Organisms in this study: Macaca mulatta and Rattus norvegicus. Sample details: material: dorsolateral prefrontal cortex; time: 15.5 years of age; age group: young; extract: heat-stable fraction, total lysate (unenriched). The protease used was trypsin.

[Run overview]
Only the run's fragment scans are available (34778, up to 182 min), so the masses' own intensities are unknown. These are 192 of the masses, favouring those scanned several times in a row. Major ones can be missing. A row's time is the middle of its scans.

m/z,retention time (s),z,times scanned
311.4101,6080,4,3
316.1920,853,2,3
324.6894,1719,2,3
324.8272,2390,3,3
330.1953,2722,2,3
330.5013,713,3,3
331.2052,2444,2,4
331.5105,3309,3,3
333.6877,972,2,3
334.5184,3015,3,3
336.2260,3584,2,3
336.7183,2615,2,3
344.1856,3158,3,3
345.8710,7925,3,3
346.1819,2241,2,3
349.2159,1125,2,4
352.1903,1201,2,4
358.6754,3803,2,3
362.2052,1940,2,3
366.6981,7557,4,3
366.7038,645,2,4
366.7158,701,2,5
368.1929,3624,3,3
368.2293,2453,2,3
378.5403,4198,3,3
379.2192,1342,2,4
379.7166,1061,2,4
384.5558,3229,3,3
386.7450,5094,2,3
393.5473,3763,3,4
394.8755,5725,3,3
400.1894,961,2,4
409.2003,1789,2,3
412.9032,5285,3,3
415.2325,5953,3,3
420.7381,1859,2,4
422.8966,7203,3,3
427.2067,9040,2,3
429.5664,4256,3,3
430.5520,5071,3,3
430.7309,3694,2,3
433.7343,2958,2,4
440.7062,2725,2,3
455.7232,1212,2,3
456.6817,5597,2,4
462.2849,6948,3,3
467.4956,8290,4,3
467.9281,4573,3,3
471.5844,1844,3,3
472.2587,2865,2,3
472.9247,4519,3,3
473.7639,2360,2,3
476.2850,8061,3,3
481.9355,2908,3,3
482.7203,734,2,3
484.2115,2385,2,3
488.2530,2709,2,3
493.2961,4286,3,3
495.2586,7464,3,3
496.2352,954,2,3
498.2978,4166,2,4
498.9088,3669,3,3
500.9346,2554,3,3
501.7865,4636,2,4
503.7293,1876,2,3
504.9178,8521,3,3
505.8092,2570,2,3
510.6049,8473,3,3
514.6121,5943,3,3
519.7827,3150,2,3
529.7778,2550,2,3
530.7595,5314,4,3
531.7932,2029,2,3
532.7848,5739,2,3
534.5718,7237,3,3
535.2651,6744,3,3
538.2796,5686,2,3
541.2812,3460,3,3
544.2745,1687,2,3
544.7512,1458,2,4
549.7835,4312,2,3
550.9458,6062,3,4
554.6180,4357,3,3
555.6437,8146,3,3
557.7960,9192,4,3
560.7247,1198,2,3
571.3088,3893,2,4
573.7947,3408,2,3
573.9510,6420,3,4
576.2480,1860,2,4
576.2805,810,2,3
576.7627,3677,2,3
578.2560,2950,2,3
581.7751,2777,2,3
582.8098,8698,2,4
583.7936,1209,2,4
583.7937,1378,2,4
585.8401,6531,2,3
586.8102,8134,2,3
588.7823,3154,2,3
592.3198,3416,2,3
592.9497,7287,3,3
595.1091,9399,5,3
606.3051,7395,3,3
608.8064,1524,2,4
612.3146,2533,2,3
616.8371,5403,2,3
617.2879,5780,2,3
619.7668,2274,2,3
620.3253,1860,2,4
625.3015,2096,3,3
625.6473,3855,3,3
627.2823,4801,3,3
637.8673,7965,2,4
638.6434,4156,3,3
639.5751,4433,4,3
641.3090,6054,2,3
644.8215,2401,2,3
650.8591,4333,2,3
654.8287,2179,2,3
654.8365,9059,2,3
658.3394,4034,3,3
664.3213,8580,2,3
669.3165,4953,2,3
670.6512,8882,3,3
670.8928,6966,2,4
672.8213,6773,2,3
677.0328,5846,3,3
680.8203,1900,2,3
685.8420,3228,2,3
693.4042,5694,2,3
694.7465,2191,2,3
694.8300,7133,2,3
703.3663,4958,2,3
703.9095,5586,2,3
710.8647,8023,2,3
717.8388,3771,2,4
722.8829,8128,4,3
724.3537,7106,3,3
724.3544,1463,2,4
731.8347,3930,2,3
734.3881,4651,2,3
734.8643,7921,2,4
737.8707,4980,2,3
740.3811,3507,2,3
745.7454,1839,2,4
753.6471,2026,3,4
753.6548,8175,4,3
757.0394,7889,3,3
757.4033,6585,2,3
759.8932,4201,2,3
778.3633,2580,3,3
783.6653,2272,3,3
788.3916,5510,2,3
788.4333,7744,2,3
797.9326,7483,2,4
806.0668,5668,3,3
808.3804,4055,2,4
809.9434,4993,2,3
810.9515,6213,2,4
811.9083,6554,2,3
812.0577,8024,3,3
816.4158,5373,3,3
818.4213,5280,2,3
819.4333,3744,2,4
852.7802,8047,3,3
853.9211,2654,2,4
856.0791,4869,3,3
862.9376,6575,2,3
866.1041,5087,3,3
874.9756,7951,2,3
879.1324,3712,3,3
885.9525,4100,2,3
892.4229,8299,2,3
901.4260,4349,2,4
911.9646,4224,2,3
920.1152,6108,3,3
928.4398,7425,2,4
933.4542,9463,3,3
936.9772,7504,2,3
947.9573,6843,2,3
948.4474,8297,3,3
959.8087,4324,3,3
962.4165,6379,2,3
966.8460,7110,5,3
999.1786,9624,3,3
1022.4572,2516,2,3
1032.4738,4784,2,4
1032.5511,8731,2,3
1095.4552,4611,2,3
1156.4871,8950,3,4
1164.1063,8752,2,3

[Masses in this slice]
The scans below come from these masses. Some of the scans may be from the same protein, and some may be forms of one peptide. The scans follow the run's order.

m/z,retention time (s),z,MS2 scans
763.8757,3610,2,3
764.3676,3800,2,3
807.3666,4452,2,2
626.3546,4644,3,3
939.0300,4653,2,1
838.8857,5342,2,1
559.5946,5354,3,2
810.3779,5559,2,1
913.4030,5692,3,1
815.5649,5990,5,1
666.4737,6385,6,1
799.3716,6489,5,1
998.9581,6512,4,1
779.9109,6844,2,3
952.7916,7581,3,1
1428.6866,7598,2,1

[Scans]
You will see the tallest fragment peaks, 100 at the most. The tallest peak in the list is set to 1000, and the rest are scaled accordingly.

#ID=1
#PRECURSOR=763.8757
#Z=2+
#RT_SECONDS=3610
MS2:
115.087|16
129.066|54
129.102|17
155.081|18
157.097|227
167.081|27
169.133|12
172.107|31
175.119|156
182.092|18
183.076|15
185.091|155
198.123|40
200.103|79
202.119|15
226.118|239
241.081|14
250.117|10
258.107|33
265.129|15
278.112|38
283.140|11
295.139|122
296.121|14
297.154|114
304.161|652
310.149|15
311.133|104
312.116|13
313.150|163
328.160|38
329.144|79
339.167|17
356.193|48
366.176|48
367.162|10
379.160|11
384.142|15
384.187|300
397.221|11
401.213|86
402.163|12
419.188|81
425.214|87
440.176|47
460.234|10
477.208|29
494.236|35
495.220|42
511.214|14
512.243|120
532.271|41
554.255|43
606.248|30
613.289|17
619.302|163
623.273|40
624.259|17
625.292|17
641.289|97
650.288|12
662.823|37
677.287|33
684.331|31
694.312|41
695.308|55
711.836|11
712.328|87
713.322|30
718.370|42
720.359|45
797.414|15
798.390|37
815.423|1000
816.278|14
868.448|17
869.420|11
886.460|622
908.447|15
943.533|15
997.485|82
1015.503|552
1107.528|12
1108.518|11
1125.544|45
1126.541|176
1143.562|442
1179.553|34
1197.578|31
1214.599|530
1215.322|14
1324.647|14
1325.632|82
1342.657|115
Marked peaks: 175.119 y1 +R; 304.161 y2 +E; 419.188 y3 +D; 532.271 y4 +I; 619.302 y5 +S; 718.370 y6 +V; 815.423 y7 +P; 886.460 y8 +A; 1015.503 y9 +E; 1143.562 y10 +Q; 1214.599 y11 +A; 1342.657 y12 +Q; 720.359 y13 2+ +P; 185.091 b2 +SP; 313.150 b3 +Q; 384.187 b4 +A; 512.243 b5 +Q; 641.289 b6 +E; 712.328 b7 +A; 908.447 b9 +PV; 402.163 y3-NH3; 797.414 y7-H2O; 798.390 y7-NH3; 868.448 y8-H2O; 997.485 y9-H2O; 1125.544 y10-H2O; 1126.541 y10-NH3; 1197.578 y11-NH3; 1324.647 y12-H2O; 1325.632 y12-NH3; 662.823 y12-H2O 2+; 167.081 b2-H2O; 295.139 b3-H2O; 296.121 b3-NH3; 366.176 b4-H2O; 367.162 b4-NH3; 494.236 b5-H2O; 495.220 b5-NH3; 623.273 b6-H2O; 624.259 b6-NH3; 694.312 b7-H2O; 157.097 a2; 356.193 a4; 613.289 a6; 684.331 a7; 172.107 int QA-CO; 198.123 int PQ-CO; 200.103 int QA; 226.118 int PQ; 258.107 int QE; 297.154 int PQA; 311.133 int AQE-H2O; 328.160 int QAQ; 329.144 int AQE; 425.214 int PQAQ; 554.255 int PQAQE; 625.292 int PQAQEA
Candidate: SPQAQEAPVSIDER
Match probability: 99%
Not ruled out: none in contention
Source protein: Microtubule associated protein 1A (EGK_17426, G7MX09)

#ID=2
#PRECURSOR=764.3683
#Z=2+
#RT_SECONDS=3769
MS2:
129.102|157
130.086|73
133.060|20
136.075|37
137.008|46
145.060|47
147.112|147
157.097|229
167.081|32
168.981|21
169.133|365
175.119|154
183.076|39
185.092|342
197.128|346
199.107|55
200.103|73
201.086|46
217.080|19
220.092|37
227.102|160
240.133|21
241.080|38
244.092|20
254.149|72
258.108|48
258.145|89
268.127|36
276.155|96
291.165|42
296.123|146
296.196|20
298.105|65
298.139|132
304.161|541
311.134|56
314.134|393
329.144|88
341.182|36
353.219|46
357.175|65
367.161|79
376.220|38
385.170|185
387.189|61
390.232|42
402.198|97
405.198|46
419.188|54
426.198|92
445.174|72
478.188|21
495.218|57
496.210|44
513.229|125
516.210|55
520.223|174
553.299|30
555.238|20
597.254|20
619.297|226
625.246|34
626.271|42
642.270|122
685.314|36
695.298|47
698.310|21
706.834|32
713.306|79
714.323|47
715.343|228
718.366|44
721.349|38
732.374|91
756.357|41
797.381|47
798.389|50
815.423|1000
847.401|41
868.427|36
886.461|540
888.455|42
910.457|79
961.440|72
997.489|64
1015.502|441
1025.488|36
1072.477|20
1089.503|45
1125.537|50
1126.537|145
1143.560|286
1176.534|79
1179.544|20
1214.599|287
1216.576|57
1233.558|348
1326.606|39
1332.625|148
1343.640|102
Compared with scan 1, this peptide measures about 0.99 Da heavier. The peaks in common include that scan's y3, y5, y6, y7, y8, y9, y10 and y11. Moved by the same mass: scan 1's b3 to 314.134, b4 to 385.170, b5 to 513.229, b6 to 642.270, b7 to 713.306.
Marked peaks: 175.119 y1 +R; 304.161 y2 +E; 419.188 y3 +D; 619.297 y5 +SI; 718.366 y6 +V; 815.423 y7 +P; 886.461 y8 +A; 1015.502 y9 +E; 1143.560 y10 +Q; 1214.599 y11 +A; 1343.640 y12 +Q[Deamidated]; 185.092 b2 +SP; 314.134 b3 +Q[Deamidated]; 385.170 b4 +A; 513.229 b5 +Q; 642.270 b6 +E; 713.306 b7 +A; 798.389 y7-NH3; 997.489 y9-H2O; 1126.537 y10-NH3; 1326.606 y12-NH3; 167.081 b2-H2O; 296.123 b3-H2O; 367.161 b4-H2O; 495.218 b5-H2O; 625.246 b6-NH3; 695.298 b7-H2O; 157.097 a2; 357.175 a4; 685.314 a7; 169.133 int PV-CO; 197.128 int PV; 199.107 int PQ[Deamidated]-CO; 200.103 int AQ; 201.086 int Q[Deamidated]A; 227.102 int PQ[Deamidated]; 258.108 int QE; 298.139 int PQ[Deamidated]A; 329.144 int Q[Deamidated]AQ; 426.198 int PQ[Deamidated]AQ; 555.238 int PQ[Deamidated]AQE
Candidate: SPQ[Deamidated]AQEAPVSIDER
Match probability: 99%
Not ruled out: none in contention
Source protein: Microtubule associated protein 1A (EGK_17426, G7MX09)

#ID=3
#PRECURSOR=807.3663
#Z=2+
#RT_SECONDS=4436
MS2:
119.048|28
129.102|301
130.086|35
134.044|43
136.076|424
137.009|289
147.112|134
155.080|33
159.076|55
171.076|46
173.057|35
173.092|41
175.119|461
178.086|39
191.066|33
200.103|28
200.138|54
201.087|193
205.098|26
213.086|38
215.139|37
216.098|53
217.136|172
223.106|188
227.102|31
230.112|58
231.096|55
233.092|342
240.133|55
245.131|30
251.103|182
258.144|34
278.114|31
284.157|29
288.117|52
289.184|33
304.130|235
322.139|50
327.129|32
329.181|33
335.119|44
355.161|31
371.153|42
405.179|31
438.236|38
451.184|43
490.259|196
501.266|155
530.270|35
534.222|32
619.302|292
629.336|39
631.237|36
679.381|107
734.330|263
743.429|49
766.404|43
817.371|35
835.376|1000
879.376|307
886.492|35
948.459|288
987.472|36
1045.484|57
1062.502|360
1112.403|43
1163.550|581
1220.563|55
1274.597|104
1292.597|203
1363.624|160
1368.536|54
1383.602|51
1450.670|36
Marked peaks: 175.119 y1 +R; 490.259 y4 +SLD; 619.302 y5 +E; 734.330 y6 +D; 835.376 y7 +T; 948.459 y8 +I; 1062.502 y9 +N; 1163.550 y10 +T; 1292.597 y11 +Q[Deamidated]; 1363.624 y12 +A; 1450.670 y13 +S; 251.103 b2 +YS; 322.139 b3 +A; 451.184 b4 +Q[Deamidated]; 817.371 y7-H2O; 1045.484 y9-NH3; 1274.597 y11-H2O; 233.092 b2-H2O; 304.130 b3-H2O; 534.222 b5-H2O; 223.106 a2; 159.076 int SA; 173.092 int AQ[Deamidated]-CO; 201.087 int AQ[Deamidated]; 213.086 int Q[Deamidated]T-H2O; 215.139 int IT; 216.098 int TN; 231.096 int Q[Deamidated]T; 288.117 int SAQ[Deamidated]; 329.181 int TNI; 136.076 Y immonium
Candidate: YSAQ[Deamidated]TNITDESLDR
Match probability: 99%
Not ruled out: none in contention
Source protein: Microtubule associated protein 1A (EGK_17426, G7MX09)

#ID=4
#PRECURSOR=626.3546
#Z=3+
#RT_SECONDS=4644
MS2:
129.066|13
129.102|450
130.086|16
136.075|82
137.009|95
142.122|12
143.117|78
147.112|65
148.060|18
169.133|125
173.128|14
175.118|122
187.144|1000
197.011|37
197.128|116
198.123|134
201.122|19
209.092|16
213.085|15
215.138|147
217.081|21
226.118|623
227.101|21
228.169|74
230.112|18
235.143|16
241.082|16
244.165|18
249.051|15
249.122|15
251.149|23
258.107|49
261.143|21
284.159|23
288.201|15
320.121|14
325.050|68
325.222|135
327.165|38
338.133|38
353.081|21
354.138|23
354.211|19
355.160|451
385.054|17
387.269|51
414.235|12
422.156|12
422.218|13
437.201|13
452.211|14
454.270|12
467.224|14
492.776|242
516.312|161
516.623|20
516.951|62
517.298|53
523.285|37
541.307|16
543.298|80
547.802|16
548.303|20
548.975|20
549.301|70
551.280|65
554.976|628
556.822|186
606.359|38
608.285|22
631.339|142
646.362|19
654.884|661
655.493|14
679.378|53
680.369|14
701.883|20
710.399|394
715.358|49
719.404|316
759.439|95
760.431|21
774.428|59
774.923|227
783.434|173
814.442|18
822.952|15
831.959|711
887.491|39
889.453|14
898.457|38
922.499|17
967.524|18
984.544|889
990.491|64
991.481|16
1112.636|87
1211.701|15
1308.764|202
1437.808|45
Marked peaks: 175.118 y1 +R; 288.201 y2 +L; 387.269 y3 +V; 516.312 y4 +E; 631.339 y5 +D; 759.439 y6 +K; 887.491 y7 +Q; 984.544 y8 +P; 492.776 y8 2+; 1112.636 y9 +K; 556.822 y9 2+; 1211.701 y10 +V; 606.359 y10 2+; 1308.764 y11 +P; 654.884 y11 2+; 1437.808 y12 +E; 719.404 y12 2+; 783.434 y13 2+ +Q; 831.959 y14 2+ +P; 554.976 y14 3+; 215.138 b2 +TL; 967.524 y8-NH3; 710.399 y12-H2O 2+; 774.428 y13-H2O 2+; 774.923 y13-NH3 2+; 822.952 y14-H2O 2+; 197.128 b2-H2O; 551.280 b5-H2O; 187.144 a2; 198.123 int PQ-CO; 209.092 int EP-H2O; 226.118 int PQ; 227.101 int EP; 228.169 int VK; 230.112 int QE-CO; 258.107 int QE; 325.222 int PVK; 354.211 int KPQ; 355.160 int PQE; 452.211 int PQEP; 679.378 int PQEPVK
Candidate: TLPQEPVKPQKDEVLR
Match probability: 99%
Not ruled out: none in contention
Source protein: Microtubule associated protein 1A (EGK_17426, G7MX09)

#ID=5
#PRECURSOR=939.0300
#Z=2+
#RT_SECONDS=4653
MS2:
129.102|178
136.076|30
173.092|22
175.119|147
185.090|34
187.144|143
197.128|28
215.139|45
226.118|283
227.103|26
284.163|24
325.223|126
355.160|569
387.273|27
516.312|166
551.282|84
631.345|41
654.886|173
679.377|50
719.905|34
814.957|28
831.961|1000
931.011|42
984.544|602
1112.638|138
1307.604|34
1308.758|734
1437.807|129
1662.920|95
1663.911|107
Same neutral mass as scan 4, in a different charge state and at about the same time. The peaks in common include scan 4's y4, y5, y8, y9, y11, y11 2+, y12 and y14 2+.
Marked peaks: 175.119 y1 +R; 387.273 y3 +VL; 516.312 y4 +E; 631.345 y5 +D; 984.544 y8 +PQK; 1112.638 y9 +K; 1308.758 y11 +PV; 654.886 y11 2+; 1437.807 y12 +E; 1662.920 y14 +PQ; 831.961 y14 2+; 215.139 b2 +TL; 197.128 b2-H2O; 551.282 b5-H2O; 187.144 a2; 226.118 int PQ; 227.103 int EP; 325.223 int PVK; 355.160 int PQE; 679.377 int PQEPVK; 1663.911 y14 iso1
Candidate: TLPQEPVKPQKDEVLR
Match probability: 99%
Not ruled out: none in contention
Source protein: Microtubule associated protein 1A (EGK_17426, G7MX09)

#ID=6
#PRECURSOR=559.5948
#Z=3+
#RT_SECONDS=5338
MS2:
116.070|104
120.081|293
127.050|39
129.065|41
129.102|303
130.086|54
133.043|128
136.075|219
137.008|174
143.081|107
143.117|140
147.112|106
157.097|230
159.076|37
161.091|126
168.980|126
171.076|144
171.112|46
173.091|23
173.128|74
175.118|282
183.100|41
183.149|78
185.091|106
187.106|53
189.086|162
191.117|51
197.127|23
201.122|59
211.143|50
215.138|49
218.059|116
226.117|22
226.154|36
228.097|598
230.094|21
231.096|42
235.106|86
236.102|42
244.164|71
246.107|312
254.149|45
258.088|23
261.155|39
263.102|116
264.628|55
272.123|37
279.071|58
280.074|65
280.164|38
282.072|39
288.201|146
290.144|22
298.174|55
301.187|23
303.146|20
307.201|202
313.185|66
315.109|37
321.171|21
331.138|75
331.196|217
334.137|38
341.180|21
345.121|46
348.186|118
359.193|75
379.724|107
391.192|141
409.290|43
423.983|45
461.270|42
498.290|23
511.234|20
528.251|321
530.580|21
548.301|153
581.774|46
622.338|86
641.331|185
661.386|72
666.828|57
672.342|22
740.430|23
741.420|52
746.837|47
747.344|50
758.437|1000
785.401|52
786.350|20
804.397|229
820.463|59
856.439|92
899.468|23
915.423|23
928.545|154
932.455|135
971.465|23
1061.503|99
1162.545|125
Marked peaks: 175.118 y1 +R; 290.144 y2 +D; 391.192 y3 +T; 528.251 y4 +H; 264.628 y4 2+; 641.331 y5 +L; 321.171 y5 2+; 804.397 y6 +Y; 932.455 y7 +Q; 1061.503 y8 +E; 1162.545 y9 +T; 581.774 y9 2+; 666.828 y11 2+ +GL; 746.837 y12 2+ +C[Carbamidomethyl]; 530.580 y13 3+ +P; 185.091 b2 +SP; 345.121 b3 +C[Carbamidomethyl]; 915.423 y7-NH3; 157.097 a2; 315.109 int PC[Carbamidomethyl]G; 133.043 C(cam) immonium; 136.075 Y immonium; 747.344 y12 2+ iso1
Candidate: SPC[Carbamidomethyl]GLTEQYLHTDR
Match probability: 99%
Not ruled out: none in contention
Source protein: Microtubule associated protein 1A (EGK_17426, G7MX09)

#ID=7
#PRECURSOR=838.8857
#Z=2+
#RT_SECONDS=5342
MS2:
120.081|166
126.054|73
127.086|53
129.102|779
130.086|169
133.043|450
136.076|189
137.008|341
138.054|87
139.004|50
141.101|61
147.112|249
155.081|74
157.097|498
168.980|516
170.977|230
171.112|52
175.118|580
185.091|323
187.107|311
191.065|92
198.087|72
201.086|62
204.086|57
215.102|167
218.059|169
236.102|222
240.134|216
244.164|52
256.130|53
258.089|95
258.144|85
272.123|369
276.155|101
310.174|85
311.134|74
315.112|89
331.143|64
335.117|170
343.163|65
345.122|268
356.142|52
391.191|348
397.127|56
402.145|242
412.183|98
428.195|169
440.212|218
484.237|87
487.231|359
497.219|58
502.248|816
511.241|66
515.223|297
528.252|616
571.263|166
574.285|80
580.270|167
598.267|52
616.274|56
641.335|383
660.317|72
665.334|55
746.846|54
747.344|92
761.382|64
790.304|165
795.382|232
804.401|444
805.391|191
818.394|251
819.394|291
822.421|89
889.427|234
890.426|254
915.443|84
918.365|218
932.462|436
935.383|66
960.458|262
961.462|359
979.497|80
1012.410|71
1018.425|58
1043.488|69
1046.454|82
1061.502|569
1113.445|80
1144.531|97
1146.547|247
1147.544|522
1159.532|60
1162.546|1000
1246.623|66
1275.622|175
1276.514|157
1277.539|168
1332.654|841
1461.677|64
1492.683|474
The same neutral mass as scan 6, in a different charge state and at about the same time. Recurring here: scan 6's y3, y4, y5, y6, y7, y8, y9 and y12 2+.
Marked peaks: 175.118 y1 +R; 391.191 y3 +TD; 528.252 y4 +H; 641.335 y5 +L; 804.401 y6 +Y; 932.462 y7 +Q; 1061.502 y8 +E; 1162.546 y9 +T; 1275.622 y10 +L; 1332.654 y11 +G; 1492.683 y12 +C[Carbamidomethyl]; 746.846 y12 2+; 795.382 y13 2+ +P; 185.091 b2 +SP; 345.122 b3 +C[Carbamidomethyl]; 402.145 b4 +G; 515.223 b5 +L; 616.274 b6 +T; 915.443 y7-NH3; 1043.488 y8-H2O; 1144.531 y9-H2O; 497.219 b5-H2O; 598.267 b6-H2O; 1018.425 b9-H2O; 157.097 a2; 487.231 a5; 171.112 int GL; 218.059 int C[Carbamidomethyl]G; 258.089 int PC[Carbamidomethyl]; 315.112 int PC[Carbamidomethyl]G; 331.143 int C[Carbamidomethyl]GL; 428.195 int PC[Carbamidomethyl]GL; 133.043 C(cam) immonium; 136.076 Y immonium; 747.344 y12 2+ iso1
Candidate: SPC[Carbamidomethyl]GLTEQYLHTDR
Match probability: 99%
Not ruled out: none in contention
Source protein: Microtubule associated protein 1A (EGK_17426, G7MX09)
Probably co-isolated: DVGASVWAAGTSAPEEK, 2+, precursor 837.91. Ions: 147.112 y1; 215.102 b2; 272.123 b3; 276.155 y2; 343.163 b4; 502.248 y4; 660.317 y6; 889.427 y9; 960.458 y10; 1146.547 y11

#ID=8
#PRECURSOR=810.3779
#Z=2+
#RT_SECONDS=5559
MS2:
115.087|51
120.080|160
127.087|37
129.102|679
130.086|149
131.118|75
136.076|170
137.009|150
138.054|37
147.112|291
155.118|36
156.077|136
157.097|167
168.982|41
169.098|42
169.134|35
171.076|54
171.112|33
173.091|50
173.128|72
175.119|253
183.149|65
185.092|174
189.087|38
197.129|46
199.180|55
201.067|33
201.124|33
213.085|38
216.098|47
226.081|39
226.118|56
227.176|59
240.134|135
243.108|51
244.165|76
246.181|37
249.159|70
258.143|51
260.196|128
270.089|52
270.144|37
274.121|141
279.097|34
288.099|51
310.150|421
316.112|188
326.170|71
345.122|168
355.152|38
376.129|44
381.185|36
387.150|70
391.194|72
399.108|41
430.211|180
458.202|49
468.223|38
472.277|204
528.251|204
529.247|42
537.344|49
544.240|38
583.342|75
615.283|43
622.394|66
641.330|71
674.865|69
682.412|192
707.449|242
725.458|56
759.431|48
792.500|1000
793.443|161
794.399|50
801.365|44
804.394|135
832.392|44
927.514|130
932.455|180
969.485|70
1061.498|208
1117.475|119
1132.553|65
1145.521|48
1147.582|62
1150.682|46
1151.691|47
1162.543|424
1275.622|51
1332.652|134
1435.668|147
Compared with scan 7, this peptide measures about 57.02 Da lighter. Recurring here: that scan's y4, y5, y6, y7, y8, y9, y10 and y11. Moved by the same mass: scan 7's b3 to 288.099, b4 to 345.122, b5 to 458.202, y12 to 1435.668.
Marked peaks: 175.119 y1 +R; 391.194 y3 +TD; 528.251 y4 +H; 641.330 y5 +L; 804.394 y6 +Y; 932.455 y7 +Q; 1061.498 y8 +E; 1162.543 y9 +T; 1275.622 y10 +L; 1332.652 y11 +G; 1435.668 y12 +C; 185.092 b2 +SP; 288.099 b3 +C; 345.122 b4 +G; 458.202 b5 +L; 615.283 b11 2+; 1145.521 y9-NH3; 270.089 b3-H2O; 157.097 a2; 430.211 a5; 801.365 p-H2O 2+; 274.121 int CGL; 136.076 Y immonium
Candidate: SPCGLTEQYLHTDR
Match probability: 99%
Not ruled out: none in contention
Source protein: Microtubule associated protein 1A (EGK_17426, G7MX09)

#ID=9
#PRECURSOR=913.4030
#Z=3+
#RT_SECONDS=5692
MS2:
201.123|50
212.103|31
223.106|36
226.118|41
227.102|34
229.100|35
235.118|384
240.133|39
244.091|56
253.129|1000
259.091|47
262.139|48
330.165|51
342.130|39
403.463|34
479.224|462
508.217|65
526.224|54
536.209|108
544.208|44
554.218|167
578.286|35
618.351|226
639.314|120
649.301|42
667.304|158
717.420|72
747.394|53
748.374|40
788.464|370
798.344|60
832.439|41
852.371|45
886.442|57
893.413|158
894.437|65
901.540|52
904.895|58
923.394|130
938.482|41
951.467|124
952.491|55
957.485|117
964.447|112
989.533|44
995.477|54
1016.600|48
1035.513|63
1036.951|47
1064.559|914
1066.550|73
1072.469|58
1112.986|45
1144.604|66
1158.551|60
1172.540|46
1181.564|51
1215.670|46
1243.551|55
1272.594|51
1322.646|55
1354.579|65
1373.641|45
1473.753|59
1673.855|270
Marked peaks: 253.129 y2 +PH; 479.224 y4 +PE; 578.286 y5 +V; 893.413 y8 +PMS; 964.447 y9 +A; 1035.513 y10 +A; 1172.540 y11 +H; 259.091 b2 +EE; 554.218 b5 +TGH; 667.304 b6 +L; 798.344 b7 +M; 852.371 b15 2+; 923.394 b17 2+ +AA; 1243.551 b23 2+; 235.118 y2-H2O; 342.130 b3-H2O; 536.209 b5-H2O; 649.301 b6-H2O; 526.224 a5; 240.133 int AAP
Candidate: EETGHLMQAEDTSHHAAPMSVPEPH
Match probability: 90%
Not ruled out: none in contention
Source protein: Microtubule associated protein 1A (EGK_17426, G7MX09)

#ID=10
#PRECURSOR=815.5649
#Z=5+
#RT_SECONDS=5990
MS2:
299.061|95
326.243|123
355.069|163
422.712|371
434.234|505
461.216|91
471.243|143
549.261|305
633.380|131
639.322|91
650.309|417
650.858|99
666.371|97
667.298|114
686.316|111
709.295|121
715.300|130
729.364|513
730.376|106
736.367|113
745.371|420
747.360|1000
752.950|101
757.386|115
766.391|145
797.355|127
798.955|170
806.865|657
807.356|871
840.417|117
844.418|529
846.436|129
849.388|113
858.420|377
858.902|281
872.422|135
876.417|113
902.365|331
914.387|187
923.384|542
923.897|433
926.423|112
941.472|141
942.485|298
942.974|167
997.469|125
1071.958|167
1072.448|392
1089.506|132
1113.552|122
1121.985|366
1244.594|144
Marked peaks: 434.234 y4; 549.261 y5 +D; 650.309 y6 +T; 747.360 y7 +P; 844.418 y8 +P; 422.712 y8 2+; 667.298 b6; 715.300 b13 2+; 923.384 b17 2+; 729.364 y7-H2O; 1113.552 y11-H3PO4; 745.371 y15-H3PO4 2+; 858.420 y17-H3PO4 2+; 914.387 b17-H2O 2+; 1071.958 b20-H2O 2+; 1072.448 b20-NH3 2+; 1121.985 b21-NH3 2+; 461.216 int PEPH
Candidate: EETGHLMQAEDTSHHAAPMSVPEPHAATVS[Phospho]PPTDGTTR with an M+1 precursor
Match probability: 65%
Not ruled out: EETGHLMQAEDTSHHAAPMSVPEPHAAT[Phospho]VSPPTDGTTR with an M+1 precursor (25%)
Source protein: Microtubule associated protein 1A (EGK_17426, G7MX09)

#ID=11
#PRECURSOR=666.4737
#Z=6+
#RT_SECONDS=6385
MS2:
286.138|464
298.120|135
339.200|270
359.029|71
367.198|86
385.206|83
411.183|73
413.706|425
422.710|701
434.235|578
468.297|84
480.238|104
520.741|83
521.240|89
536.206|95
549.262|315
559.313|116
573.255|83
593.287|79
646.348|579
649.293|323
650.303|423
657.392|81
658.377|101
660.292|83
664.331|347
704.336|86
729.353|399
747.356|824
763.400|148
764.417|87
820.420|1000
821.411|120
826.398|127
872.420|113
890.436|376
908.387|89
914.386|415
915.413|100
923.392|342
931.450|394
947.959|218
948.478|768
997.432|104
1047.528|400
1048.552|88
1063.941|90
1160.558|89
Marked peaks: 434.235 y4; 549.262 y5 +D; 650.303 y6 +T; 747.356 y7 +P; 422.710 y8 2+ +P; 931.450 y9 +S; 997.432 b9; 923.392 b17 2+; 729.353 y7-H2O; 826.398 y8-H2O; 413.706 y8-H2O 2+; 593.287 y12-NH3 2+; 536.206 b5-H2O; 649.293 b6-H2O; 908.387 b8-H2O; 914.386 b17-H2O 2+; 385.206 int TVSP; 411.183 int PPTD
Candidate: EETGHLMQAEDTSHHAAPMSVPEPHAATVSPPTDGTTR with an M+1 precursor
Match probability: 60%
Not ruled out: none in contention
Source protein: Microtubule associated protein 1A (EGK_17426, G7MX09), if the peptide is right

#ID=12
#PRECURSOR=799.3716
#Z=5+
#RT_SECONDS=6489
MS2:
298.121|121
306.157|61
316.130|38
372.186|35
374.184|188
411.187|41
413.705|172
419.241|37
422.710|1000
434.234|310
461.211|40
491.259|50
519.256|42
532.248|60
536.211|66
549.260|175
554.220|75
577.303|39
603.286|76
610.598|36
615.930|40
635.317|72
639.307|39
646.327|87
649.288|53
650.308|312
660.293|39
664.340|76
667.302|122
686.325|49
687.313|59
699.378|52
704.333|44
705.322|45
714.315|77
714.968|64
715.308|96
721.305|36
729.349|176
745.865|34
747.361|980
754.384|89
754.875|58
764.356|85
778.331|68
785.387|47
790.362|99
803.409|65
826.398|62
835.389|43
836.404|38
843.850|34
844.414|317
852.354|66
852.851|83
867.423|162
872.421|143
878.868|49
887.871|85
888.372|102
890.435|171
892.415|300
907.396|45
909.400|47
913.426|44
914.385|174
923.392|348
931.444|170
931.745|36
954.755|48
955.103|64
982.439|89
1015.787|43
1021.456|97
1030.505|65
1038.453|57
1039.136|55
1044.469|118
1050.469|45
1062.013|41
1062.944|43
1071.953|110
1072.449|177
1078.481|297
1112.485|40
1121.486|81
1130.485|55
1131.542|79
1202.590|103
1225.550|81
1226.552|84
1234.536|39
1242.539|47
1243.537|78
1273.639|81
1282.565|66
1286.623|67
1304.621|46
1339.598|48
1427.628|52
Compared with scan 9, the neutral mass is about 1254.63 Da heavier. Recurring here: that scan's b5, b6, b15 2+, b17 2+ and b23 2+.
Marked peaks: 434.234 y4; 549.260 y5 +D; 650.308 y6 +T; 747.361 y7 +P; 374.184 y7 2+; 844.414 y8 +P; 422.710 y8 2+; 931.444 y9 +S; 1030.505 y10 +V; 1202.590 y12 +AT; 1273.639 y13 +A; 867.423 y17 2+; 554.220 b5; 667.302 b6 +L; 852.354 b15 2+; 887.871 b16 2+ +A; 923.392 b17 2+ +A; 615.930 b17 3+; 1130.485 b21 2+; 1243.537 b23 2+ +PE; 907.396 b25 3+ +PH; 954.755 b27 3+ +AA; 1021.456 b29 3+ +TV; 1050.469 b30 3+ +S; 729.349 y7-H2O; 826.398 y8-H2O; 413.705 y8-H2O 2+; 913.426 y9-H2O; 745.865 y15-NH3 2+; 536.211 b5-H2O; 649.288 b6-H2O; 878.868 b16-H2O 2+; 914.385 b17-H2O 2+; 1071.953 b20-H2O 2+; 1072.449 b20-NH3 2+; 1121.486 b21-H2O 2+; 1234.536 b23-H2O 2+; 639.307 a6; 298.121 int PMS-H2O; 306.157 int PHA; 316.130 int PMS; 411.187 int PPTD; 461.211 int PEPH; 532.248 int PEPHA; 577.303 int PHAATV; 603.286 int PEPHAA; 852.851 b15 2+ iso1; 888.372 b16 2+ iso1
Candidate: EETGHLMQAEDTSHHAAPMSVPEPHAATVSPPTDGTTR
Match probability: 90%
Not ruled out: none in contention
Source protein: Microtubule associated protein 1A (EGK_17426, G7MX09)

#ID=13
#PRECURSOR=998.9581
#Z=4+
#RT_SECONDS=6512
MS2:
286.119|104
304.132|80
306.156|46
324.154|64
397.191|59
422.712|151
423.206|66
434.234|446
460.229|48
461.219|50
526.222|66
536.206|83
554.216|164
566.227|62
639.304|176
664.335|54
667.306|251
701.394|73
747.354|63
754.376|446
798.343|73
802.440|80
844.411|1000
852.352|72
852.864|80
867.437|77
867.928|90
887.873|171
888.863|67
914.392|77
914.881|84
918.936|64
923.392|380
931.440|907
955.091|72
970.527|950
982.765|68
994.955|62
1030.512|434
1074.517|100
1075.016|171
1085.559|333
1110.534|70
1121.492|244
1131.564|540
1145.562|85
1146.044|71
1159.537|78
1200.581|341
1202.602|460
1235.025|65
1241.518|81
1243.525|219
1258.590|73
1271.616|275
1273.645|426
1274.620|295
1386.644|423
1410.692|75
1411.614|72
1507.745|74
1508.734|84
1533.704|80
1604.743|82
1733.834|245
Same neutral mass as scan 12, in a different charge state and at about the same time. Recurring here: scan 12's y7, y8, y8 2+, y9, y10, y12, y13 and y17 2+.
Marked peaks: 434.234 y4; 747.354 y7 +PTD; 844.411 y8 +P; 422.712 y8 2+; 931.440 y9 +S; 1030.512 y10 +V; 1131.564 y11 +T; 1202.602 y12 +A; 1273.645 y13 +A; 1410.692 y14 +H; 1507.745 y15 +P; 754.376 y15 2+; 1733.834 y17 +PE; 867.437 y17 2+; 1074.517 y21 2+; 1145.562 y23 2+ +AA; 554.216 b5; 667.306 b6 +L; 798.343 b7 +M; 1241.518 b11; 852.352 b15 2+; 887.873 b16 2+ +A; 923.392 b17 2+ +A; 1243.525 b23 2+; 536.206 b5-H2O; 914.392 b17-H2O 2+; 914.881 b17-NH3 2+; 1121.492 b21-H2O 2+; 1235.025 b23-NH3 2+; 526.222 a5; 639.304 a6; 306.156 int PHA; 324.154 int PEP; 1075.016 y21 2+ iso1
Candidate: EETGHLMQAEDTSHHAAPMSVPEPHAATVSPPTDGTTR
Match probability: 90%
Not ruled out: none in contention
Source protein: Microtubule associated protein 1A (EGK_17426, G7MX09)

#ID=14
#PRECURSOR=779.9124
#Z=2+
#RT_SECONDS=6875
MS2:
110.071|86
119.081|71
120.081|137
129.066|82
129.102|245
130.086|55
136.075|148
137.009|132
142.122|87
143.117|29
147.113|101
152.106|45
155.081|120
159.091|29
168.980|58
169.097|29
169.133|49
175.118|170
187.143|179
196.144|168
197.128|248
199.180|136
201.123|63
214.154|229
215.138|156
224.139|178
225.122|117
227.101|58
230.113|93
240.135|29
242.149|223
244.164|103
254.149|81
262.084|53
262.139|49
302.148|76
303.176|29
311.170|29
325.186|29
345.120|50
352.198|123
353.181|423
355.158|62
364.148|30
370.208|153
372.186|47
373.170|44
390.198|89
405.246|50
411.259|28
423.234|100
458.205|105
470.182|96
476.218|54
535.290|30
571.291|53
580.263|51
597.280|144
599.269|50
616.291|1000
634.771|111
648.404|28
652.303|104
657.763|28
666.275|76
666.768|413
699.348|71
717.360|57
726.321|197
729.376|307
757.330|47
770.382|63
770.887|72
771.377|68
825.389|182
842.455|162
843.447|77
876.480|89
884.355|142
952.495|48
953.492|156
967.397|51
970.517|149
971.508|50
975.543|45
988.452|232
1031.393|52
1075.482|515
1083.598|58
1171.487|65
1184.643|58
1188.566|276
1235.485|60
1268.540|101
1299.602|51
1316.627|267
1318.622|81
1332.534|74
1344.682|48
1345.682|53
Marked peaks: 147.113 y1 +K; 262.139 y2 +D; 390.198 y3 +Q; 616.291 y5 +PE; 729.376 y6 +L; 842.455 y7 +L; 970.517 y8 +Q; 1083.598 y9 +I; 1184.643 y10 +T; 1344.682 y12 +GC; 215.138 b2 +LT; 476.218 b5 +GCT; 717.360 b7 +IQ; 129.102 y1-H2O; 130.086 y1-NH3; 372.186 y3-H2O; 373.170 y3-NH3; 599.269 y5-NH3; 952.495 y8-H2O; 953.492 y8-NH3; 197.128 b2-H2O; 254.149 b3-H2O; 458.205 b5-H2O; 571.291 b6-H2O; 699.348 b7-H2O; 187.143 a2; 244.164 a3; 262.084 int TGC; 355.158 int PEQ; 1345.682 y12 iso1
Candidate: LTGCTIQLLPEQDK
Match probability: 99%
Not ruled out: none in contention
Source protein: Microtubule associated protein 1A (EGK_17426, G7MX09)

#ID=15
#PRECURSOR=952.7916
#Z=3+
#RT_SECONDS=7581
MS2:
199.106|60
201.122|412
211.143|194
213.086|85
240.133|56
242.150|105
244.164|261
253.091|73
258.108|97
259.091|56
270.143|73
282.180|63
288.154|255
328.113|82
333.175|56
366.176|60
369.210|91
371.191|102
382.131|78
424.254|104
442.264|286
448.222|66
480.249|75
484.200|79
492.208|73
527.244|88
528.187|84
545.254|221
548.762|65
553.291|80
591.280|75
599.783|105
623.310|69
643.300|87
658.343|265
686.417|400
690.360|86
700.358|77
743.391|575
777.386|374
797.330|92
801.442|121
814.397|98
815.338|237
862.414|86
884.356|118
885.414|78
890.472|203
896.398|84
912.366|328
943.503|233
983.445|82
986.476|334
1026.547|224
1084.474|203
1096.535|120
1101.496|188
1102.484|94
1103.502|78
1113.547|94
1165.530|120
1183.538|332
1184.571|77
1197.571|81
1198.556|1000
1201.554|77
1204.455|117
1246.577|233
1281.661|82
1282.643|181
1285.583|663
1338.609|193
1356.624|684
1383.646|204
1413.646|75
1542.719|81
Marked peaks: 244.164 y2 +PK; 442.264 y4 +PT; 814.397 y7 +NQ[Deamidated]E; 986.476 y9 +TA; 1101.496 y10 +D; 1198.556 y11 +P; 599.783 y11 2+; 1285.583 y12 +S; 643.300 y12 2+; 1356.624 y13 +A; 1542.719 y15 +SV; 201.122 b2 +SL; 288.154 b3 +S; 815.338 b8; 1102.484 b11 +SLS; 1201.554 b12 +V; 424.254 y4-H2O; 553.291 y5-H2O; 1338.609 y13-H2O; 270.143 b3-H2O; 797.330 b8-H2O; 884.356 b9-H2O; 1084.474 b11-H2O; 1183.538 b12-H2O; 1383.646 b14-H2O; 199.106 int PT; 213.086 int PD; 259.091 int Q[Deamidated]E; 328.113 int PDD
Candidate: SLSPDDAESLSVLSVASPDTANQ[Deamidated]EPTPK
Match probability: 75%
Not ruled out: SLSPDDAESLSVLSVASPDTAN[Deamidated]QEPTPK (20%)
Source protein: Microtubule associated protein 1A (EGK_17426, G7MX09)

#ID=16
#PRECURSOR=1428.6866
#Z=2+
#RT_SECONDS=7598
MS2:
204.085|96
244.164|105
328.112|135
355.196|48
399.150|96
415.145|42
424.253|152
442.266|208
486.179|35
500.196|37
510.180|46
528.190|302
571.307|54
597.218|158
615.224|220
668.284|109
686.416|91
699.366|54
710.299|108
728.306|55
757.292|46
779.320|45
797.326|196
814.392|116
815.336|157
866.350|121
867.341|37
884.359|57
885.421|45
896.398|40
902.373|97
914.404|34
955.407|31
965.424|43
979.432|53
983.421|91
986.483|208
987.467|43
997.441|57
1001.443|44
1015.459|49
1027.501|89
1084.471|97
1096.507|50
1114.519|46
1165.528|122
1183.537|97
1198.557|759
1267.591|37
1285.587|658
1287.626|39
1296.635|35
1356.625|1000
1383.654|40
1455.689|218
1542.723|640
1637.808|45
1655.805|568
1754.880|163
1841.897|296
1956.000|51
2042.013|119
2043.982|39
Marked peaks: 244.164 y2 +PK; 442.266 y4 +PT; 571.307 y5 +E; 699.366 y6 +Q; 814.392 y7 +N[Deamidated]; 885.421 y8 +A; 986.483 y9 +T; 1198.557 y11 +PD; 1285.587 y12 +S; 1356.625 y13 +A; 1455.689 y14 +V; 1542.723 y15 +S; 1655.805 y16 +L; 1754.880 y17 +V; 1841.897 y18 +S; 2042.013 y20 +SL; 815.336 b8; 902.373 b9 +S; 1015.459 b10 +L; 424.253 y4-H2O; 1267.591 y12-H2O; 1637.808 y16-H2O; 668.284 b7-H2O; 797.326 b8-H2O; 884.359 b9-H2O; 997.441 b10-H2O; 1084.471 b11-H2O; 1183.537 b12-H2O; 1296.635 b13-H2O; 1383.654 b14-H2O; 328.112 int PDD; 355.196 int VASP; 399.150 int PDDA; 415.145 int SPDD; 500.196 int PDTAN[Deamidated]; 528.190 int PDDAE; 615.224 int PDDAES
Candidate: SLSPDDAESLSVLSVASPDTAN[Deamidated]QEPTPK
Match probability: 95%
Not ruled out: none in contention
Source protein: Microtubule associated protein 1A (EGK_17426, G7MX09)

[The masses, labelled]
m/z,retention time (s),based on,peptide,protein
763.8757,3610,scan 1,SPQAQEAPVSIDER,Microtubule associated protein 1A (G7MX09)
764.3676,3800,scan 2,SPQ[Deamidated]AQEAPVSIDER,Microtubule associated protein 1A (G7MX09)
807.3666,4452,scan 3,YSAQ[Deamidated]TNITDESLDR,Microtubule associated protein 1A (G7MX09)
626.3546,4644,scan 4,TLPQEPVKPQKDEVLR,Microtubule associated protein 1A (G7MX09)
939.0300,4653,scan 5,TLPQEPVKPQKDEVLR,Microtubule associated protein 1A (G7MX09)
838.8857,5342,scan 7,SPC[Carbamidomethyl]GLTEQYLHTDR,Microtubule associated protein 1A (G7MX09)
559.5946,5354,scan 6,SPC[Carbamidomethyl]GLTEQYLHTDR,Microtubule associated protein 1A (G7MX09)
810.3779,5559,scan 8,SPCGLTEQYLHTDR,Microtubule associated protein 1A (G7MX09)
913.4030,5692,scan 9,EETGHLMQAEDTSHHAAPMSVPEPH,Microtubule associated protein 1A (G7MX09)
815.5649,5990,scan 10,EETGHLMQAEDTSHHAAPMSVPEPHAATVS[Phospho]PPTDGTTR with an M+1 precursor (site uncertain),Microtubule associated protein 1A (G7MX09)
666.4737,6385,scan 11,EETGHLMQAEDTSHHAAPMSVPEPHAATVSPPTDGTTR with an M+1 precursor (uncertain),"Microtubule associated protein 1A (G7MX09), if the peptide is right"
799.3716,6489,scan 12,EETGHLMQAEDTSHHAAPMSVPEPHAATVSPPTDGTTR,Microtubule associated protein 1A (G7MX09)
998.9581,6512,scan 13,EETGHLMQAEDTSHHAAPMSVPEPHAATVSPPTDGTTR,Microtubule associated protein 1A (G7MX09)
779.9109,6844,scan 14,LTGCTIQLLPEQDK,Microtubule associated protein 1A (G7MX09)
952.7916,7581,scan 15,SLSPDDAESLSVLSVASPDTANQ[Deamidated]EPTPK (site uncertain),Microtubule associated protein 1A (G7MX09)
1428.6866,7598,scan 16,SLSPDDAESLSVLSVASPDTAN[Deamidated]QEPTPK,Microtubule associated protein 1A (G7MX09)

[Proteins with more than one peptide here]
- Scans 1, 2, 3, 4, 5, 6, 7, 8, 9, 10, 12, 13, 14, 15 and 16: 8 peptides of Microtubule associated protein 1A (EGK_17426, G7MX09). These scans cover residues 1307-1334, 1362-1377, 1382-1423 and 1473-1524 of its 2992 residues. Scan 11 may belong here too.